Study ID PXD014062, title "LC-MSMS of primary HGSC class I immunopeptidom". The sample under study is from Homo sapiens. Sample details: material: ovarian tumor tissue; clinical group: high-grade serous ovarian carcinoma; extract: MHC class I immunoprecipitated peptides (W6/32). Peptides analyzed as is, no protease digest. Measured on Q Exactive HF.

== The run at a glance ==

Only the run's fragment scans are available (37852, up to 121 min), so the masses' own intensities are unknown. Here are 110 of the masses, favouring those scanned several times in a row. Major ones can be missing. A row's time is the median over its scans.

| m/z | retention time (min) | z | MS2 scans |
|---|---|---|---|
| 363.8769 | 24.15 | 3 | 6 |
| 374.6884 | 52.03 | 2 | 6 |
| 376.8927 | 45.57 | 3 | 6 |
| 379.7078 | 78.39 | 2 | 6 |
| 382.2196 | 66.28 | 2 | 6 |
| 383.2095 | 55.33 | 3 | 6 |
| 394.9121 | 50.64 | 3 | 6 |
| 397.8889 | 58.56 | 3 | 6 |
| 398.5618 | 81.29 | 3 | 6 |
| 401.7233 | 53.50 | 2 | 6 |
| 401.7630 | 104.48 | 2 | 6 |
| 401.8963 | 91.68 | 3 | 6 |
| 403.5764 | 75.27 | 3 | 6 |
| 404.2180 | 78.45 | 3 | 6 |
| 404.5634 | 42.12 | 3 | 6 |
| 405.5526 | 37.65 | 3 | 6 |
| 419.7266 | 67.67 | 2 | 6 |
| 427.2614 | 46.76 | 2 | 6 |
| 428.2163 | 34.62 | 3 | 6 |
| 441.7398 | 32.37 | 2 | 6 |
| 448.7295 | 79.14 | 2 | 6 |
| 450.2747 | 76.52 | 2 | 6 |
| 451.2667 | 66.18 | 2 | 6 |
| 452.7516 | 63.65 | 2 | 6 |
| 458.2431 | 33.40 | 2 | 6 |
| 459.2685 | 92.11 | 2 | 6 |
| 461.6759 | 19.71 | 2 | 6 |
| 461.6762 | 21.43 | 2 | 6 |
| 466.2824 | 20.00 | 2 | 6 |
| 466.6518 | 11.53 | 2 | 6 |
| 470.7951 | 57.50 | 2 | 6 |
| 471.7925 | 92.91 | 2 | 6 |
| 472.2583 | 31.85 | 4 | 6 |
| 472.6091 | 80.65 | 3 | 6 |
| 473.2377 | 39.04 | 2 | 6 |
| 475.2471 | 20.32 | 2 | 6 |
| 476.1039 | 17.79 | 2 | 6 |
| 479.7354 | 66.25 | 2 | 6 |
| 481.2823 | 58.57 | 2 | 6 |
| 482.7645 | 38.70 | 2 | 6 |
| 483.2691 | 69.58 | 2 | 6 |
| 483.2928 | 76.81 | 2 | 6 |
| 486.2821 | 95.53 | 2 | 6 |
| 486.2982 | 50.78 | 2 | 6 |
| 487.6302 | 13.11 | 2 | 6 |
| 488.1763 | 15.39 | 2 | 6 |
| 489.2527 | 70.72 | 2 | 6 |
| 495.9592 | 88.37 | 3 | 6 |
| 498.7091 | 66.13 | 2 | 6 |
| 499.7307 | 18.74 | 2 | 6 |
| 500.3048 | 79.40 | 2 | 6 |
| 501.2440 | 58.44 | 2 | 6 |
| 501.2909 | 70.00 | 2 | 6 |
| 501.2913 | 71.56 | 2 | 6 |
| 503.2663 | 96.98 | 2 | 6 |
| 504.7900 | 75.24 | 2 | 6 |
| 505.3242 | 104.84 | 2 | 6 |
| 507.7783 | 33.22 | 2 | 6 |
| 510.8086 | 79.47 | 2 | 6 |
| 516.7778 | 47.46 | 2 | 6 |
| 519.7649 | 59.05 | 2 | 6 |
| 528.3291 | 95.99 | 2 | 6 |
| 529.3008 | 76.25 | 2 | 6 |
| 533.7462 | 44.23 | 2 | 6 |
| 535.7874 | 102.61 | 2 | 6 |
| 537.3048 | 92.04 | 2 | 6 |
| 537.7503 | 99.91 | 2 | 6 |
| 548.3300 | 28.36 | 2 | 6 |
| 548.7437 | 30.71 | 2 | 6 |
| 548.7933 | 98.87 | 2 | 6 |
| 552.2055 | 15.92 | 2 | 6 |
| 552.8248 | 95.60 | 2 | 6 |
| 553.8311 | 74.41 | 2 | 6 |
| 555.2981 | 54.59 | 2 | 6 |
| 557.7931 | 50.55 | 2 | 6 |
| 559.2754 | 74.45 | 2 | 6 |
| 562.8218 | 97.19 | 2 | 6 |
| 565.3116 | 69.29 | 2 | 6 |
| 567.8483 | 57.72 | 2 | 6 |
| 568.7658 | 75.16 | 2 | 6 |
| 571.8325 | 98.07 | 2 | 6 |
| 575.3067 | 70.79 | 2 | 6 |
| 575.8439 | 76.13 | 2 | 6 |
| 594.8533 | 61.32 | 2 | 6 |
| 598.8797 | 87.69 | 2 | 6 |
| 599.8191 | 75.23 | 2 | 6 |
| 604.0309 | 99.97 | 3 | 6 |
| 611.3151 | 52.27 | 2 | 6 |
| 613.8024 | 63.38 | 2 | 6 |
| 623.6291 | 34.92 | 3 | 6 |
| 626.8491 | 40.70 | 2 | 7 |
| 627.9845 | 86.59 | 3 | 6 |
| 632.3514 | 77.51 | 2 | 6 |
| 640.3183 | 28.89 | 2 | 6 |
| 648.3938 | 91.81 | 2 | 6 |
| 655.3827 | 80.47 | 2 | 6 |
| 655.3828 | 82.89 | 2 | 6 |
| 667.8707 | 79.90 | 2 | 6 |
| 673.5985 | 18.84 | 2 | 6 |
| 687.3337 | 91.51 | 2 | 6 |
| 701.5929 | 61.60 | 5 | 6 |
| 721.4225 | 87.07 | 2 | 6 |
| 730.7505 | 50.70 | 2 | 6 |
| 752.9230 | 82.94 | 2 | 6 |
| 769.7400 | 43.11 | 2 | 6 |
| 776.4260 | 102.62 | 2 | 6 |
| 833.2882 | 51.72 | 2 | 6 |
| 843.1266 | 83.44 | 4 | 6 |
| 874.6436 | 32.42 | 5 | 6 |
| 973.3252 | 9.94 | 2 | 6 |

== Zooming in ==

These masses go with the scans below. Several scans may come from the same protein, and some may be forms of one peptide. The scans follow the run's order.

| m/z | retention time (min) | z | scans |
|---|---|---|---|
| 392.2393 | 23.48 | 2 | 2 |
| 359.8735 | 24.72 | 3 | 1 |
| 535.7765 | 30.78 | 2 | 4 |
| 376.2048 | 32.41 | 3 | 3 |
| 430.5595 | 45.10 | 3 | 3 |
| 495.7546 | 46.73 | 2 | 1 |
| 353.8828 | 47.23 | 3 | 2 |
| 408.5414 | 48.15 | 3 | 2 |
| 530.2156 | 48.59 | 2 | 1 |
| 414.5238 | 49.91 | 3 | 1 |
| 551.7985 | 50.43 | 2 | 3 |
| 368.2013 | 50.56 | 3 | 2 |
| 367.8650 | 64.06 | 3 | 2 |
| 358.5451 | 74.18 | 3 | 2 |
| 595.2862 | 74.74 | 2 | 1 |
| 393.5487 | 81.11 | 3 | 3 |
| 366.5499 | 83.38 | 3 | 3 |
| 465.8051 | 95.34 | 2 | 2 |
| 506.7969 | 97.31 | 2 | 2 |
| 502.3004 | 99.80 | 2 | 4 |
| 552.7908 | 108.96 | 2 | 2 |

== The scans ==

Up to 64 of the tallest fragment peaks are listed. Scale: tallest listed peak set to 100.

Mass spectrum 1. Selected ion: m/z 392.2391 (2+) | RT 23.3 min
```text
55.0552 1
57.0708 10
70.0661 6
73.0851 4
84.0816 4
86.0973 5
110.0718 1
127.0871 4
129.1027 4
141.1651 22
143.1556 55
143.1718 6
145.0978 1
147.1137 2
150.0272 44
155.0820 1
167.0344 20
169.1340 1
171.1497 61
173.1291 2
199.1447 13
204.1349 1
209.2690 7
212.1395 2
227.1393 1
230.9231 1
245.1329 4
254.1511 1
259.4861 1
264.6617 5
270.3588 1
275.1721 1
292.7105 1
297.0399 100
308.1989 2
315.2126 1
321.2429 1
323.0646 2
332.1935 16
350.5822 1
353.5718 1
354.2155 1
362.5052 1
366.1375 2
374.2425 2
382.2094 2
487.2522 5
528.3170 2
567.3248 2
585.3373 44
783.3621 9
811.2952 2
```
Assignments: 147.1137 -> y1; 204.1349 -> y2; 275.1721 -> y3; 332.1935 -> y4; 528.3170 -> y6; 264.6617 -> y6++; 585.3373 -> y7; 199.1447 -> b2; 129.1027 -> y1-H2O; 171.1497 -> a2; 254.1511 -> VGP internal; 382.2094 -> PVGAG internal; 70.0661 -> P immonium; 84.0816 -> K-NH3 immonium
Putative peptide: VVGPVGAGK (very high)

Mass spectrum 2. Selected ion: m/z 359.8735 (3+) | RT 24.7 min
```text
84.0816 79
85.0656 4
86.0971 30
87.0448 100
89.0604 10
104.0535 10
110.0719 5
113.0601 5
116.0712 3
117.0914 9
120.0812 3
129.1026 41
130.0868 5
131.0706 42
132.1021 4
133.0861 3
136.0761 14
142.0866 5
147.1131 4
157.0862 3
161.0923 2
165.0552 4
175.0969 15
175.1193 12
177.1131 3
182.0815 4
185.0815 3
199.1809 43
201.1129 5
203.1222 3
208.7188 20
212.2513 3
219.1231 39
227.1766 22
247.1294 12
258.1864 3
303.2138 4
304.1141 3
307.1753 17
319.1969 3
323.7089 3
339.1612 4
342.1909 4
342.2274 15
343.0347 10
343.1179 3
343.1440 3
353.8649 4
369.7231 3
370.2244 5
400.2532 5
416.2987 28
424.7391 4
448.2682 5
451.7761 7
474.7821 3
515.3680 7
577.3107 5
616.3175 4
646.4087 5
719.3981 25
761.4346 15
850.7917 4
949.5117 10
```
Assignments: 175.1193 -> y1; 303.2138 -> y2; 416.2987 -> y3; 515.3680 -> y4; 258.1864 -> y4++; 646.4087 -> y5; 323.7089 -> y5++; 761.4346 -> y6; 424.7391 -> y7++; 949.5117 -> y8; 84.0816 -> K-NH3 immonium; 86.0971 -> L/I immonium; 104.0535 -> M immonium
Putative peptide: KTSDMVLKR (very high)

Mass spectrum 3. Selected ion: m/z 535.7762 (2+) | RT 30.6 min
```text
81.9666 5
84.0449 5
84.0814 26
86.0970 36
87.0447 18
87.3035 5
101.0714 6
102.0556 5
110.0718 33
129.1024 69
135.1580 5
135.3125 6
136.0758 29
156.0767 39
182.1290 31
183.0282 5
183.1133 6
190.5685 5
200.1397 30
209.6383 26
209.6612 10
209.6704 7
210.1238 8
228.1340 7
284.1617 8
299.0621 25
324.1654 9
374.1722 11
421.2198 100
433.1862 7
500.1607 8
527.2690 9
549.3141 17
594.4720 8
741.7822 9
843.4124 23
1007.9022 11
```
Assignments: 156.0767 -> y1; 324.1654 -> y3; 421.2198 -> y4; 549.3141 -> y5; 843.4124 -> y7; 228.1340 -> b2; 210.1238 -> b2-H2O; 374.1722 -> b3-NH3; 101.0714 -> a1; 200.1397 -> a2; 84.0449 -> Q-NH3 immonium; 84.0814 -> K-NH3 immonium; 110.0718 -> H immonium; 136.0758 -> Y immonium
Putative peptide: QVYMKPPAH (very high)

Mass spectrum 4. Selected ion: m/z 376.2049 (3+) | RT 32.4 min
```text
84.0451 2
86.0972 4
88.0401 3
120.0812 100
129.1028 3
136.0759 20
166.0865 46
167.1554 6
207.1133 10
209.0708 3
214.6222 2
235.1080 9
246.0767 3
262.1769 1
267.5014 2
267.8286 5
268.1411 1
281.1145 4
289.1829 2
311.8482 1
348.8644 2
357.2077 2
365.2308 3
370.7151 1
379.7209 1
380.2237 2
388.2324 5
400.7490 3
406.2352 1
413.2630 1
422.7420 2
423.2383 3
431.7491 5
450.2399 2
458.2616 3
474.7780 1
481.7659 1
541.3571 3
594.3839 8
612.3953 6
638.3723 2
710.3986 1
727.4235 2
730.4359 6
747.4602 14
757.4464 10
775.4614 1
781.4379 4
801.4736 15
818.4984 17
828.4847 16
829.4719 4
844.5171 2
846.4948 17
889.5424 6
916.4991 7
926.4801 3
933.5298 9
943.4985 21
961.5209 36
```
Assignments: 166.0865 -> y1; 281.1145 -> y2; 413.2630 -> b3; 541.3571 -> b4; 612.3953 -> b5; 775.4614 -> b6; 388.2324 -> b6++; 846.4948 -> b7; 961.5209 -> b8; 268.1411 -> b2-NH3; 262.1769 -> b4-H2O++; 594.3839 -> b5-H2O; 757.4464 -> b6-H2O; 379.7209 -> b6-NH3++; 828.4847 -> b7-H2O; 829.4719 -> b7-NH3; 747.4602 -> a6; 818.4984 -> a7; 933.5298 -> a8; 207.1133 -> AY-CO internal; 235.1080 -> AY internal; 84.0451 -> Q-NH3 immonium; 88.0401 -> D immonium; 120.0812 -> F immonium; 136.0759 -> Y immonium
Putative peptide: QRKKAYADF (very high)

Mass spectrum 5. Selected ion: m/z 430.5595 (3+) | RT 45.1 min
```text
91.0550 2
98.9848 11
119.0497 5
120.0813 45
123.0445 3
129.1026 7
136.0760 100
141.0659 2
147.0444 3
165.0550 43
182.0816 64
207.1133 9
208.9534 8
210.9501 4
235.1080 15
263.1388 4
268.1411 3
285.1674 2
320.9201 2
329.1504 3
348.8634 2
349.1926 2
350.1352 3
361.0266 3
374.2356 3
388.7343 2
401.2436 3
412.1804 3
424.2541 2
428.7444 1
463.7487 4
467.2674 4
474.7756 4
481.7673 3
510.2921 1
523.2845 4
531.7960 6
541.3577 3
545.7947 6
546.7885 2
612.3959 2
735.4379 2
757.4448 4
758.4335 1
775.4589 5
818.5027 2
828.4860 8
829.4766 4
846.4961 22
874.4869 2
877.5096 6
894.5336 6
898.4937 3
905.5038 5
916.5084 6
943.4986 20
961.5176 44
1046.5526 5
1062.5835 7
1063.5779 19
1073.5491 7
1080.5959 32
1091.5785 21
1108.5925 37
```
Relative to scan 4, the neutral mass is about 163.06 Da heavier. The peaks in common include scan 4's b4, b5, b6, b7 and b8. Shifted by that mass: that scan's y1 to 329.1504 (y2 here).
Assignments: 182.0816 -> y1; 329.1504 -> y2; 285.1674 -> b2; 541.3577 -> b4; 612.3959 -> b5; 775.4589 -> b6; 846.4961 -> b7; 961.5176 -> b8; 1108.5925 -> b9; 268.1411 -> b2-NH3; 757.4448 -> b6-H2O; 758.4335 -> b6-NH3; 828.4860 -> b7-H2O; 829.4766 -> b7-NH3; 545.7947 -> b9-H2O++; 818.5027 -> a7; 1080.5959 -> a9; 207.1133 -> AY-CO internal; 235.1080 -> AY internal; 350.1352 -> YAD internal; 120.0813 -> F immonium; 136.0760 -> Y immonium
Putative peptide: QRKKAYADFY (very high)

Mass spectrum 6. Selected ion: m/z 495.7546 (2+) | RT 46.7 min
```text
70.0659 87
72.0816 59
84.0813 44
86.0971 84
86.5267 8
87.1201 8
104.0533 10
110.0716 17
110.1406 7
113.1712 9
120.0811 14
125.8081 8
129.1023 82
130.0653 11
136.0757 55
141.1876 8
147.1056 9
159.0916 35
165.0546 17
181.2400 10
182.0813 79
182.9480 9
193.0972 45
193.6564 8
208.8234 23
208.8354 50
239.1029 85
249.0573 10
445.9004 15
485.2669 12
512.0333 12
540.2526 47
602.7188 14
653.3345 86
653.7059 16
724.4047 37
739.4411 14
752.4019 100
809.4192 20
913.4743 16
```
Assignments: 182.0813 -> y1; 239.1029 -> y2; 540.2526 -> b5; 653.3345 -> b6; 752.4019 -> b7; 809.4192 -> b8; 724.4047 -> a7; 70.0659 -> P immonium; 72.0816 -> V immonium; 86.0971 -> L/I immonium; 136.0757 -> Y immonium
Putative peptide: RPNGDIVGY (high)

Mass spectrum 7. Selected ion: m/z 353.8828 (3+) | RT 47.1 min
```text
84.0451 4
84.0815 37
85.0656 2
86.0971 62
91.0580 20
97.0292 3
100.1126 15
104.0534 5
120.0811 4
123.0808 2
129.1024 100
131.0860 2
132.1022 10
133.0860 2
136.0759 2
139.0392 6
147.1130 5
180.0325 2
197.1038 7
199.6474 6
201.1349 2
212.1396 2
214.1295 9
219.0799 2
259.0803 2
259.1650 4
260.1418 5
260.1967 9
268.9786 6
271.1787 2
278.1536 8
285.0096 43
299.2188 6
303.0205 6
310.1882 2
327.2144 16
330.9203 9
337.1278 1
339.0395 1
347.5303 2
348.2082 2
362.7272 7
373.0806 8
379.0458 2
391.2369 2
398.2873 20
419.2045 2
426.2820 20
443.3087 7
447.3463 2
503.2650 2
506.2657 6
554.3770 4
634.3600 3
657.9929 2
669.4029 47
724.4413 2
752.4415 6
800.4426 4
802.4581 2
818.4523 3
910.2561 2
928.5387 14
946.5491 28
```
Assignments: 132.1022 -> y1; 260.1967 -> y2; 391.2369 -> y3; 506.2657 -> y4; 634.3600 -> y5; 214.1295 -> b2; 327.2144 -> b3; 426.2820 -> b4; 554.3770 -> b5; 669.4029 -> b6; 800.4426 -> b7; 928.5387 -> b8; 197.1038 -> b2-NH3; 310.1882 -> b3-NH3; 299.2188 -> a3; 398.2873 -> a4; 348.2082 -> precursor-NH3+++; 503.2650 -> KDMK internal; 84.0815 -> K-NH3 immonium; 86.0971 -> L/I immonium; 104.0534 -> M immonium
Putative peptide: GRLVKDMKI (very high)

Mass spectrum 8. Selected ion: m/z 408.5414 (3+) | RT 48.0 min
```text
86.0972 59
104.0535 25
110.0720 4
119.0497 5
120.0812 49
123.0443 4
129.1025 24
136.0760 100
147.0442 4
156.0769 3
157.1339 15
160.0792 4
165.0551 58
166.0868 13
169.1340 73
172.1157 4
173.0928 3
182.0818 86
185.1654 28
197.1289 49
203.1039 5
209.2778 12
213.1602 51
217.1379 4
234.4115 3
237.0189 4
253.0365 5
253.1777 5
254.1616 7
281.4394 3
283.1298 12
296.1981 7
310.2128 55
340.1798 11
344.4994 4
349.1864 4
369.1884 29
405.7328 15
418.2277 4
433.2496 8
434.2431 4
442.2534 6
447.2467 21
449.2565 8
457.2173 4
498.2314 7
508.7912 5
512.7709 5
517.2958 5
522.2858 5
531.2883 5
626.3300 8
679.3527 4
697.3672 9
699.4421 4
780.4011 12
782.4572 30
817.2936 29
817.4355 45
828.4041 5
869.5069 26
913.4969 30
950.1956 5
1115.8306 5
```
Assignments: 182.0818 -> y1; 283.1298 -> y2; 254.1616 -> b2; 369.1884 -> b3; 498.2314 -> b4; 626.3300 -> b5; 697.3672 -> b6; 349.1864 -> b6++; 405.7328 -> b7++; 679.3527 -> b6-H2O; 340.1798 -> b6-H2O++; 512.7709 -> b9-H2O++; 86.0972 -> L/I immonium; 104.0535 -> M immonium; 136.0760 -> Y immonium
Putative peptide: RPDEKAIMTY (very high)

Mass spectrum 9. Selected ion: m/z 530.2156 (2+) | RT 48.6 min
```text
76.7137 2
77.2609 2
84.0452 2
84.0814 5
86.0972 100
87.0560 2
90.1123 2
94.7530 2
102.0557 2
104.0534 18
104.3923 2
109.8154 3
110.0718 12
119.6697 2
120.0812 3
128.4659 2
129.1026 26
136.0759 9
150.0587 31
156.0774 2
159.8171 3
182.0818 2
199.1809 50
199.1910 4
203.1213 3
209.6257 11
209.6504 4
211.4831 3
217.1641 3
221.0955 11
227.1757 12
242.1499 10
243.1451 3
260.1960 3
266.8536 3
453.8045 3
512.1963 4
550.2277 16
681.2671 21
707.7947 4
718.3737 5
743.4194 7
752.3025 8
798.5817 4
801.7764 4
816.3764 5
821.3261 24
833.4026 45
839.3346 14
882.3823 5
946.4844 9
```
Assignments: 150.0587 -> y1; 221.0955 -> y2; 550.2277 -> b4; 681.2671 -> b5; 752.3025 -> b6; 839.3346 -> b7; 821.3261 -> b7-H2O; 104.0534 -> M immonium; 136.0759 -> Y immonium
Putative peptide: RYDDMASAM (very high)

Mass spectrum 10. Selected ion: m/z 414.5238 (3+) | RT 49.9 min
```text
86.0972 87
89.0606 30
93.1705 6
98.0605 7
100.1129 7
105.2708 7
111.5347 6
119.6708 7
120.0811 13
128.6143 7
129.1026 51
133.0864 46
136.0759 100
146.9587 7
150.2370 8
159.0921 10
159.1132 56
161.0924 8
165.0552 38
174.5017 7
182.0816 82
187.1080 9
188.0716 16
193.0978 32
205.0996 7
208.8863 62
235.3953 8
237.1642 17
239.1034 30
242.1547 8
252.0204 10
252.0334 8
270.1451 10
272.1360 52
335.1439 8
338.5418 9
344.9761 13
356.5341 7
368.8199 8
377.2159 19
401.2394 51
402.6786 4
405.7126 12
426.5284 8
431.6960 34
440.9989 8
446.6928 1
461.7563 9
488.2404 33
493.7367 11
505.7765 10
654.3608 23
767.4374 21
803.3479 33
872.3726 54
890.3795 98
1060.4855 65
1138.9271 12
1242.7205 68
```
Assignments: 182.0816 -> y1; 239.1034 -> y2; 272.1360 -> b4++; 803.3479 -> b6; 890.3795 -> b7; 1060.4855 -> b9; 872.3726 -> b7-H2O; 86.0972 -> L/I immonium; 136.0759 -> Y immonium
Putative peptide: RRDDMESLGY (very high)

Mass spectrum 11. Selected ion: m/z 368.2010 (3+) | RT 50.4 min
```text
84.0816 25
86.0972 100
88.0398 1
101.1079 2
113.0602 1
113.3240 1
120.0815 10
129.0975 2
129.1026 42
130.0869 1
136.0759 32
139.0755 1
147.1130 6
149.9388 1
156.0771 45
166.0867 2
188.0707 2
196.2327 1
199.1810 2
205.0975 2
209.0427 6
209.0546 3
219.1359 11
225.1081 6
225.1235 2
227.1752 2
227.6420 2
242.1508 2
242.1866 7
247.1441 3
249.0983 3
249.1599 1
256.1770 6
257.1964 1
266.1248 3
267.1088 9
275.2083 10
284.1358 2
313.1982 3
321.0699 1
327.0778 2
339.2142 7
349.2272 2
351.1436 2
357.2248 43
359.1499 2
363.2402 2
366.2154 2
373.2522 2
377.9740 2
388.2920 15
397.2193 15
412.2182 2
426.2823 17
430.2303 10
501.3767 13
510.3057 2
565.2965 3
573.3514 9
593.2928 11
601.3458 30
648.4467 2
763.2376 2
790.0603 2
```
Assignments: 156.0771 -> y1; 284.1358 -> y2; 397.2193 -> y3; 510.3057 -> y4; 430.2303 -> b4; 593.2928 -> b5; 266.1248 -> y2-H2O; 267.1088 -> y2-NH3; 247.1441 -> y4-NH3++; 412.2182 -> b4-H2O; 101.1079 -> a1; 565.2965 -> a5; 199.1810 -> IL-CO internal; 227.1752 -> IL internal; 242.1508 -> LQ internal; 84.0816 -> K-NH3 immonium; 86.0972 -> L/I immonium; 88.0398 -> D immonium; 136.0759 -> Y immonium
Putative peptide: KVSDYILQH (very high)

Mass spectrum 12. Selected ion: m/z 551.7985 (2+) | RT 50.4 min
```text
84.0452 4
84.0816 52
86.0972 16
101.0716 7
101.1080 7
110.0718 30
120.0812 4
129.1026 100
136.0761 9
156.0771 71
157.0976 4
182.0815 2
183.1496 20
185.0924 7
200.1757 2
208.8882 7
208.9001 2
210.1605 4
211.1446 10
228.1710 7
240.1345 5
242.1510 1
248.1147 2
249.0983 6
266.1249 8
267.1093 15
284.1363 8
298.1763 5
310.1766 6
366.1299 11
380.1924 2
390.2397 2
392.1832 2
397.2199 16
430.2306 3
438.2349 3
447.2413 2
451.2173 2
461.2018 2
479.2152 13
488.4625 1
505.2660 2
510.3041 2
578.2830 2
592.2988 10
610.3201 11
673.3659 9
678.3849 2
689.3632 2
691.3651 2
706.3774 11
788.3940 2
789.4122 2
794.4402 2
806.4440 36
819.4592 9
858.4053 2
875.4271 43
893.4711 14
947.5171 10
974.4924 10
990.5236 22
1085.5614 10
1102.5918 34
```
The same neutral mass as scan 11, in a different charge state and at about the same time. The peaks in common include that scan's b4, y1, y2, y3 and y4.
Assignments: 156.0771 -> y1; 284.1363 -> y2; 397.2199 -> y3; 510.3041 -> y4; 673.3659 -> y5; 788.3940 -> y6; 875.4271 -> y7; 974.4924 -> y8; 228.1710 -> b2; 430.2306 -> b4; 706.3774 -> b6; 819.4592 -> b7; 947.5171 -> b8; 266.1249 -> y2-H2O; 267.1093 -> y2-NH3; 380.1924 -> y3-NH3; 858.4053 -> y7-NH3; 210.1605 -> b2-H2O; 211.1446 -> b2-NH3; 298.1763 -> b3-NH3; 101.1080 -> a1; 200.1757 -> a2; 678.3849 -> a6; 1102.5918 -> precursor; 242.1510 -> LQ internal; 366.1299 -> SDY internal; 390.2397 -> YIL internal; 392.1832 -> DYI internal; 479.2152 -> SDYI internal; 505.2660 -> DYIL internal; 84.0452 -> Q-NH3 immonium; 84.0816 -> K-NH3 immonium; 86.0972 -> L/I immonium; 101.0716 -> Q immonium; 110.0718 -> H immonium; 136.0761 -> Y immonium
Putative peptide: KVSDYILQH (very high)

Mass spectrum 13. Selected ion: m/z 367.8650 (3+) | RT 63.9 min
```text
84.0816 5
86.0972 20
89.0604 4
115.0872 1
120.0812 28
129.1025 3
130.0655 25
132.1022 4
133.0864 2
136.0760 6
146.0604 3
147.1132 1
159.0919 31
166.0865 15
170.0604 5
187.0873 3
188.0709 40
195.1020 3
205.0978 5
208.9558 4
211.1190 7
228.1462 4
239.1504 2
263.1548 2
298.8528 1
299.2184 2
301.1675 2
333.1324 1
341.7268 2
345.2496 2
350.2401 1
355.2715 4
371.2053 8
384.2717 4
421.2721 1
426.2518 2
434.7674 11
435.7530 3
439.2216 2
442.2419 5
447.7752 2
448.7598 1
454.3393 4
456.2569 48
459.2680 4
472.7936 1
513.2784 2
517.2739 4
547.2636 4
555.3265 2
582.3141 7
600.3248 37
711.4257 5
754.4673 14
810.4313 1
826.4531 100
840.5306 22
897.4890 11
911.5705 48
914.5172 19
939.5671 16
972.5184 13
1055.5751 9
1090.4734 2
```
Assignments: 205.0978 -> y1; 547.2636 -> y4; 228.1462 -> b2; 456.2569 -> b4; 555.3265 -> b5; 711.4257 -> b6; 826.4531 -> b7; 897.4890 -> b8; 187.0873 -> y1-H2O; 211.1190 -> b2-NH3; 371.2053 -> DVR internal; 442.2419 -> VRDA internal; 86.0972 -> L/I immonium; 159.0919 -> W immonium
Putative peptide: ARLDVRDAW (very high)

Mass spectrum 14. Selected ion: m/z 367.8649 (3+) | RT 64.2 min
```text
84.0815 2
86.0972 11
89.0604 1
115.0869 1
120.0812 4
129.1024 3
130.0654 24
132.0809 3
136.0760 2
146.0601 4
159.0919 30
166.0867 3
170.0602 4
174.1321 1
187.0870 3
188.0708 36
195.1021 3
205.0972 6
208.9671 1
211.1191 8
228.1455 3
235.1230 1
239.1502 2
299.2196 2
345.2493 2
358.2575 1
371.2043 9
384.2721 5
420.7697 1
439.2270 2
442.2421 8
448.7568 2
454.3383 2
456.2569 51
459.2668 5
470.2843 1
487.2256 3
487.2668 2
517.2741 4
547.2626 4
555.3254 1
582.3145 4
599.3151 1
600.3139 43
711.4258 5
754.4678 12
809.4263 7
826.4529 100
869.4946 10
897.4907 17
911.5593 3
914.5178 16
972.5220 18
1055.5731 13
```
The same precursor as scan 13 and at about the same time. Recurring here: that scan's b2, b4, b5, b6, b7, b8, y1 and y4.
Assignments: 205.0972 -> y1; 547.2626 -> y4; 228.1455 -> b2; 456.2569 -> b4; 555.3254 -> b5; 711.4258 -> b6; 826.4529 -> b7; 897.4907 -> b8; 187.0870 -> y1-H2O; 211.1191 -> b2-NH3; 439.2270 -> b4-NH3; 809.4263 -> b7-NH3; 869.4946 -> a8; 371.2043 -> DVR internal; 442.2421 -> VRDA internal; 86.0972 -> L/I immonium; 159.0919 -> W immonium
Putative peptide: ARLDVRDAW (very high)

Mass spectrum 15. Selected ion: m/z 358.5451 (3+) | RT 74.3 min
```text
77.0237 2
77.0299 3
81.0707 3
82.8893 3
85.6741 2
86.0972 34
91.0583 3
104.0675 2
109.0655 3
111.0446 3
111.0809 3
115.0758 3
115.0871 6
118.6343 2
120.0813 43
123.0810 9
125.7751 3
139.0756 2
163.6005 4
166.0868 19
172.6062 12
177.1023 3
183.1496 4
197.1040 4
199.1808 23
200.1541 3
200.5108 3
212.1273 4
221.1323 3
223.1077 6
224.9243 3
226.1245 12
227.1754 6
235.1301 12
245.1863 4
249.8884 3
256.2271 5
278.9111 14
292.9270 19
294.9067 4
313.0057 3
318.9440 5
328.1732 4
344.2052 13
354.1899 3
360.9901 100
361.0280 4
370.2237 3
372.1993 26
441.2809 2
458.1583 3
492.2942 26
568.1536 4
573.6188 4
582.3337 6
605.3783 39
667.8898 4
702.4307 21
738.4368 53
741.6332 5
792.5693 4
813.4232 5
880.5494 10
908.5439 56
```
Assignments: 166.0868 -> y1; 223.1077 -> y2; 492.2942 -> y4; 605.3783 -> y5; 702.4307 -> y6; 372.1993 -> b4; 235.1301 -> b5++; 582.3337 -> b6; 738.4368 -> b7; 908.5439 -> b9; 197.1040 -> b2-NH3; 354.1899 -> b4-H2O; 226.1245 -> b5-H2O++; 344.2052 -> a4; 880.5494 -> a9; 86.0972 -> L/I immonium; 120.0813 -> F immonium
Putative peptide: GRGTPLRLGF (very high)

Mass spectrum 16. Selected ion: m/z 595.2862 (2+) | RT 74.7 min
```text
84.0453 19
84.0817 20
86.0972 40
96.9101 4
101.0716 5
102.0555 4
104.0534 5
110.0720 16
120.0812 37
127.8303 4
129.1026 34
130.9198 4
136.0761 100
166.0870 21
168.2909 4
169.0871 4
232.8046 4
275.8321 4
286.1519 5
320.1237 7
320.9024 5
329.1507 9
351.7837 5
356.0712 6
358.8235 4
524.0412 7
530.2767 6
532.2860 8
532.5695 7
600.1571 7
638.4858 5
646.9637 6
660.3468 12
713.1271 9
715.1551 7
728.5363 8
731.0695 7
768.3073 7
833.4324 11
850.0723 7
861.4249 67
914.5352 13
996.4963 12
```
Assignments: 166.0870 -> y1; 329.1507 -> y2; 286.1519 -> b2; 532.2860 -> b4; 660.3468 -> b5; 861.4249 -> b7; 102.0555 -> a1; 833.4324 -> a7; 84.0453 -> E-H2O immonium; 101.0716 -> Q immonium; 120.0812 -> F immonium; 136.0761 -> Y immonium
Putative peptide: ERVFQSNYF (very high)

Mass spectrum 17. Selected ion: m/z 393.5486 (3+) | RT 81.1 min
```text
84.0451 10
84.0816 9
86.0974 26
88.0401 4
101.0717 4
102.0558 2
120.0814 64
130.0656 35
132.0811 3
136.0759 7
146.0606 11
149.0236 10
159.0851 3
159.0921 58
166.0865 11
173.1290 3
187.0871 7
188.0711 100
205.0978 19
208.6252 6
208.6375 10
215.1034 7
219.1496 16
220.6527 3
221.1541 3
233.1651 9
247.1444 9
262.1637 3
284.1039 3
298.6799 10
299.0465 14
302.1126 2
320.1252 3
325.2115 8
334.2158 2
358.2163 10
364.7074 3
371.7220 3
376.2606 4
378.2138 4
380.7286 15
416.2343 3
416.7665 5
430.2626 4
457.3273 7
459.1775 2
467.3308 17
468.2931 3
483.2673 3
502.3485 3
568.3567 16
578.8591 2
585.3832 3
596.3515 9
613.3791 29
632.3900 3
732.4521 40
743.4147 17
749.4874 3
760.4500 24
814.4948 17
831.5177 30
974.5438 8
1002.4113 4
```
Assignments: 205.0978 -> y1; 320.1252 -> y2; 613.3791 -> b5; 760.4500 -> b6; 380.7286 -> b6++; 430.2626 -> b7++; 974.5438 -> b8; 187.0871 -> y1-H2O; 302.1126 -> y2-H2O; 468.2931 -> b4-NH3; 596.3515 -> b5-NH3; 298.6799 -> b5-NH3++; 371.7220 -> b6-H2O++; 585.3832 -> a5; 732.4521 -> a6; 84.0451 -> Q-NH3 immonium; 84.0816 -> K-NH3 immonium; 86.0974 -> L/I immonium; 88.0401 -> D immonium; 101.0717 -> Q immonium; 120.0814 -> F immonium; 159.0921 -> W immonium
Putative peptide: KRSIQFVDW (very high)

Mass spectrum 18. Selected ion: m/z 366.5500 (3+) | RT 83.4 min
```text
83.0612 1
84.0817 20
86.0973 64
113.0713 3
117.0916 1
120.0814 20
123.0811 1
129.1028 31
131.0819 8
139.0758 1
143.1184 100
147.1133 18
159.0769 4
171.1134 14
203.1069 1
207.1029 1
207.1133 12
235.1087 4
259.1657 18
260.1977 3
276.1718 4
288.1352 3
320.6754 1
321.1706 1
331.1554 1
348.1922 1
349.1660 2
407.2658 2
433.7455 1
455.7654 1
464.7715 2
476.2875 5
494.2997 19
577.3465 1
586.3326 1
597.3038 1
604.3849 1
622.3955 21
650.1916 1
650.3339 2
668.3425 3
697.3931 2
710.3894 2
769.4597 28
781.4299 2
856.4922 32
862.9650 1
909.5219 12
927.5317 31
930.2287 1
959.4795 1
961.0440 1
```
Assignments: 147.1133 -> y1; 260.1977 -> y2; 407.2658 -> y3; 494.2997 -> y4; 622.3955 -> y5; 769.4597 -> y6; 856.4922 -> y7; 927.5317 -> y8; 171.1134 -> b2; 129.1028 -> y1-H2O; 476.2875 -> y4-H2O; 604.3849 -> y5-H2O; 909.5219 -> y8-H2O; 586.3326 -> b6-H2O; 143.1184 -> a2; 131.0819 -> AS-CO internal; 159.0769 -> AS internal; 207.1133 -> SF-CO internal; 235.1087 -> SF internal; 276.1718 -> FK internal; 348.1922 -> SFL internal; 84.0817 -> K-NH3 immonium; 86.0973 -> L/I immonium; 120.0814 -> F immonium
Putative peptide: GLASFKSFLK (very high)

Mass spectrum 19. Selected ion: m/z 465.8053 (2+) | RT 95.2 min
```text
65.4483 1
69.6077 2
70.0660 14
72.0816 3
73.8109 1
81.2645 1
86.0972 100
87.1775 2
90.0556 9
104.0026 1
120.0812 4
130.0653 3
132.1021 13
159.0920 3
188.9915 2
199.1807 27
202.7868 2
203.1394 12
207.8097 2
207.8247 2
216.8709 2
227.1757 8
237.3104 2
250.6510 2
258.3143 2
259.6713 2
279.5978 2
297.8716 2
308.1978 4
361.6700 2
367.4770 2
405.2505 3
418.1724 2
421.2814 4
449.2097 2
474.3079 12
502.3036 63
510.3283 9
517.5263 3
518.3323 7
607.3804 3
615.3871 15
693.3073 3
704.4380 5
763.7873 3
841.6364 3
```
Assignments: 90.0556 -> y1; 203.1394 -> y2; 510.3283 -> y5; 607.3804 -> y6; 704.4380 -> y7; 227.1757 -> b2; 421.2814 -> b4; 518.3323 -> b5; 615.3871 -> b6; 199.1807 -> a2; 308.1978 -> LPP internal; 405.2505 -> LPPP internal; 502.3036 -> PPPPL internal; 70.0660 -> P immonium; 86.0972 -> L/I immonium
Putative peptide: LLPPPPLLA (very high)

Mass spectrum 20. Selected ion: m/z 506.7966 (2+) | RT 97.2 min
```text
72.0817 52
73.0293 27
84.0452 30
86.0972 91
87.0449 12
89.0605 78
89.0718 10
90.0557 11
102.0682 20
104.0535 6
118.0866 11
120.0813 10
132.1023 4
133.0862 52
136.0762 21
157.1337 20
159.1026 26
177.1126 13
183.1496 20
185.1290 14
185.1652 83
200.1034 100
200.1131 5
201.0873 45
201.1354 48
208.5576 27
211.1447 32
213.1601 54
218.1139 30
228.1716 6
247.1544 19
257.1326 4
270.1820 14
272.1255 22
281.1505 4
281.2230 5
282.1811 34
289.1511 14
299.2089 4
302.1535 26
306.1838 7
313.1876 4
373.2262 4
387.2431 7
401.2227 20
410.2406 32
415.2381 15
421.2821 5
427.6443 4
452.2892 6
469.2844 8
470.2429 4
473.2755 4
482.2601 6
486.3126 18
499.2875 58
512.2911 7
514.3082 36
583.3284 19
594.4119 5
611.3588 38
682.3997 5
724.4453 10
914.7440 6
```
Assignments: 90.0557 -> y1; 218.1139 -> y2; 289.1511 -> y3; 499.2875 -> y5; 213.1601 -> b2; 401.2227 -> b4; 514.3082 -> b5; 611.3588 -> b6; 724.4453 -> b7; 200.1034 -> y2-H2O; 201.0873 -> y2-NH3; 272.1255 -> y3-NH3; 482.2601 -> y5-NH3; 185.1652 -> a2; 373.2262 -> a4; 486.3126 -> a5; 157.1337 -> LA-CO internal; 183.1496 -> LP-CO internal; 185.1290 -> LA internal; 211.1447 -> LP internal; 282.1811 -> PLA internal; 302.1535 -> LMG internal; 313.1876 -> LAQ internal; 410.2406 -> PLAQ internal; 415.2381 -> LMGL internal; 72.0817 -> V immonium; 84.0452 -> Q-NH3 immonium; 86.0972 -> L/I immonium; 104.0535 -> M immonium
Putative peptide: VLMGLPLAQA (very high)

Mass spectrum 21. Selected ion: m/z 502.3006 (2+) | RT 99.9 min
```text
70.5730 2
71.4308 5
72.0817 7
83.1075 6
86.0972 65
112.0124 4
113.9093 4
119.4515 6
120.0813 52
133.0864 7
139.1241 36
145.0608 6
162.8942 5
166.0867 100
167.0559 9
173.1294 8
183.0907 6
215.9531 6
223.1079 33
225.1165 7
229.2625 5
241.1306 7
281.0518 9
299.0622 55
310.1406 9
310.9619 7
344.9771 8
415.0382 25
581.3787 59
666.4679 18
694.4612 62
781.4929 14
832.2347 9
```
Assignments: 166.0867 -> y1; 223.1079 -> y2; 310.1406 -> y3; 581.3787 -> b5; 694.4612 -> b6; 781.4929 -> b7; 241.1306 -> b2-NH3; 666.4679 -> a6; 145.0608 -> SG internal; 86.0972 -> L/I immonium; 120.0813 -> F immonium
Putative peptide: TRLPLISGF (very high)

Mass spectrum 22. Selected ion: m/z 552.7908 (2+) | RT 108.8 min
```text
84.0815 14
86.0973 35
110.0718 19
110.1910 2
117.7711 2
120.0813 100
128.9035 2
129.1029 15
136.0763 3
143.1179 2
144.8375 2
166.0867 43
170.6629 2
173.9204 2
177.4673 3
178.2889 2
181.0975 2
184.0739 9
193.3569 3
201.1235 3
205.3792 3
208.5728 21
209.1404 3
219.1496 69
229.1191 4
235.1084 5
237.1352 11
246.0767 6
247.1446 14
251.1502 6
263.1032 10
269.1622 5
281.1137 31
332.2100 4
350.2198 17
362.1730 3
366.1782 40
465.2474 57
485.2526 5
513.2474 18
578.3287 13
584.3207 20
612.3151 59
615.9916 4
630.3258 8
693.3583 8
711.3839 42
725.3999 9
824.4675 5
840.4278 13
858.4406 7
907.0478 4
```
Assignments: 166.0867 -> y1; 281.1137 -> y2; 630.3258 -> y5; 858.4406 -> y7; 247.1446 -> b2; 362.1730 -> b3; 612.3151 -> b5; 711.3839 -> b6; 824.4675 -> b7; 263.1032 -> y2-H2O; 725.3999 -> y6-H2O; 840.4278 -> y7-H2O; 219.1496 -> a2; 584.3207 -> a5; 201.1235 -> DI-CO internal; 209.1404 -> HV-CO internal; 229.1191 -> DI internal; 237.1352 -> HV internal; 251.1502 -> IH internal; 350.2198 -> IHV internal; 366.1782 -> DIH internal; 465.2474 -> DIHV internal; 513.2474 -> FDIH internal; 86.0973 -> L/I immonium; 110.0718 -> H immonium; 120.0813 -> F immonium
Putative peptide: VFDIHVIDF (very high)

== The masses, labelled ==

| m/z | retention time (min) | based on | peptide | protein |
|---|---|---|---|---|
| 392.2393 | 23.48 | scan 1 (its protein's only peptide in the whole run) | VVGPVGAGK | ABCC4 (or a close relative) (rests on one peptide) |
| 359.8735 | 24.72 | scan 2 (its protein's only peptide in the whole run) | KTSDMVLKR | NSL1 (rests on one peptide) |
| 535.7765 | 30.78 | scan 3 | QVYMKPPAH | HDLBP |
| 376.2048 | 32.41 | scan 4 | QRKKAYADF | COX6C |
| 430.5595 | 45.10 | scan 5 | QRKKAYADFY | COX6C |
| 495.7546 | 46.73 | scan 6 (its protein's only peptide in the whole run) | RPNGDIVGY | ITGB4 (rests on one peptide) |
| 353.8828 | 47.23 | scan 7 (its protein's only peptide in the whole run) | GRLVKDMKI | RPS2 (rests on one peptide) |
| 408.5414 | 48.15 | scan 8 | RPDEKAIMTY | ACTN1 (or a close relative) |
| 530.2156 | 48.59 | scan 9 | RYDDMASAM | YWHAH |
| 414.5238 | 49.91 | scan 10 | RRDDMESLGY | CSNK1A1L (or a close relative) |
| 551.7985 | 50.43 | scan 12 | KVSDYILQH | ASTN2 |
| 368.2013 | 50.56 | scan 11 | KVSDYILQH | ASTN2 |
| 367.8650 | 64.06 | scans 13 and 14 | ARLDVRDAW | CDKN2A (or a close relative) |
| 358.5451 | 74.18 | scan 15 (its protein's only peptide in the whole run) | GRGTPLRLGF | ATP6V0A1 (rests on one peptide) |
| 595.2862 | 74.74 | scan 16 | ERVFQSNYF | CAPRIN1 |
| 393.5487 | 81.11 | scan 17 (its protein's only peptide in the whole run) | KRSIQFVDW | TUBA1B (or a close relative) (rests on one peptide) |
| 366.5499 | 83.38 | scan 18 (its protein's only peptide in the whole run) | GLASFKSFLK | RGS5 (rests on one peptide) |
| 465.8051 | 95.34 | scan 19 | LLPPPPLLA | ASTN2 |
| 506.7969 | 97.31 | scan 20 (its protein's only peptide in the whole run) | VLMGLPLAQA | LYNX1 (rests on one peptide) |
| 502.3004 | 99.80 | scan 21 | TRLPLISGF | PRKDC |
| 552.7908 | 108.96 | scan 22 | VFDIHVIDF | FKBP9 |

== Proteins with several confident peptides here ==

- Scans 4 and 5: 2 peptides of Cytochrome c oxidase subunit 6C (COX6C, P09669). These scans cover residues 44-53 of its 75 residues.
- Scans 11, 12 and 19: 2 peptides of Astrotactin-2 (ASTN2, O75129). These scans cover residues 41-49 and 1097-1105 of its 1339 residues.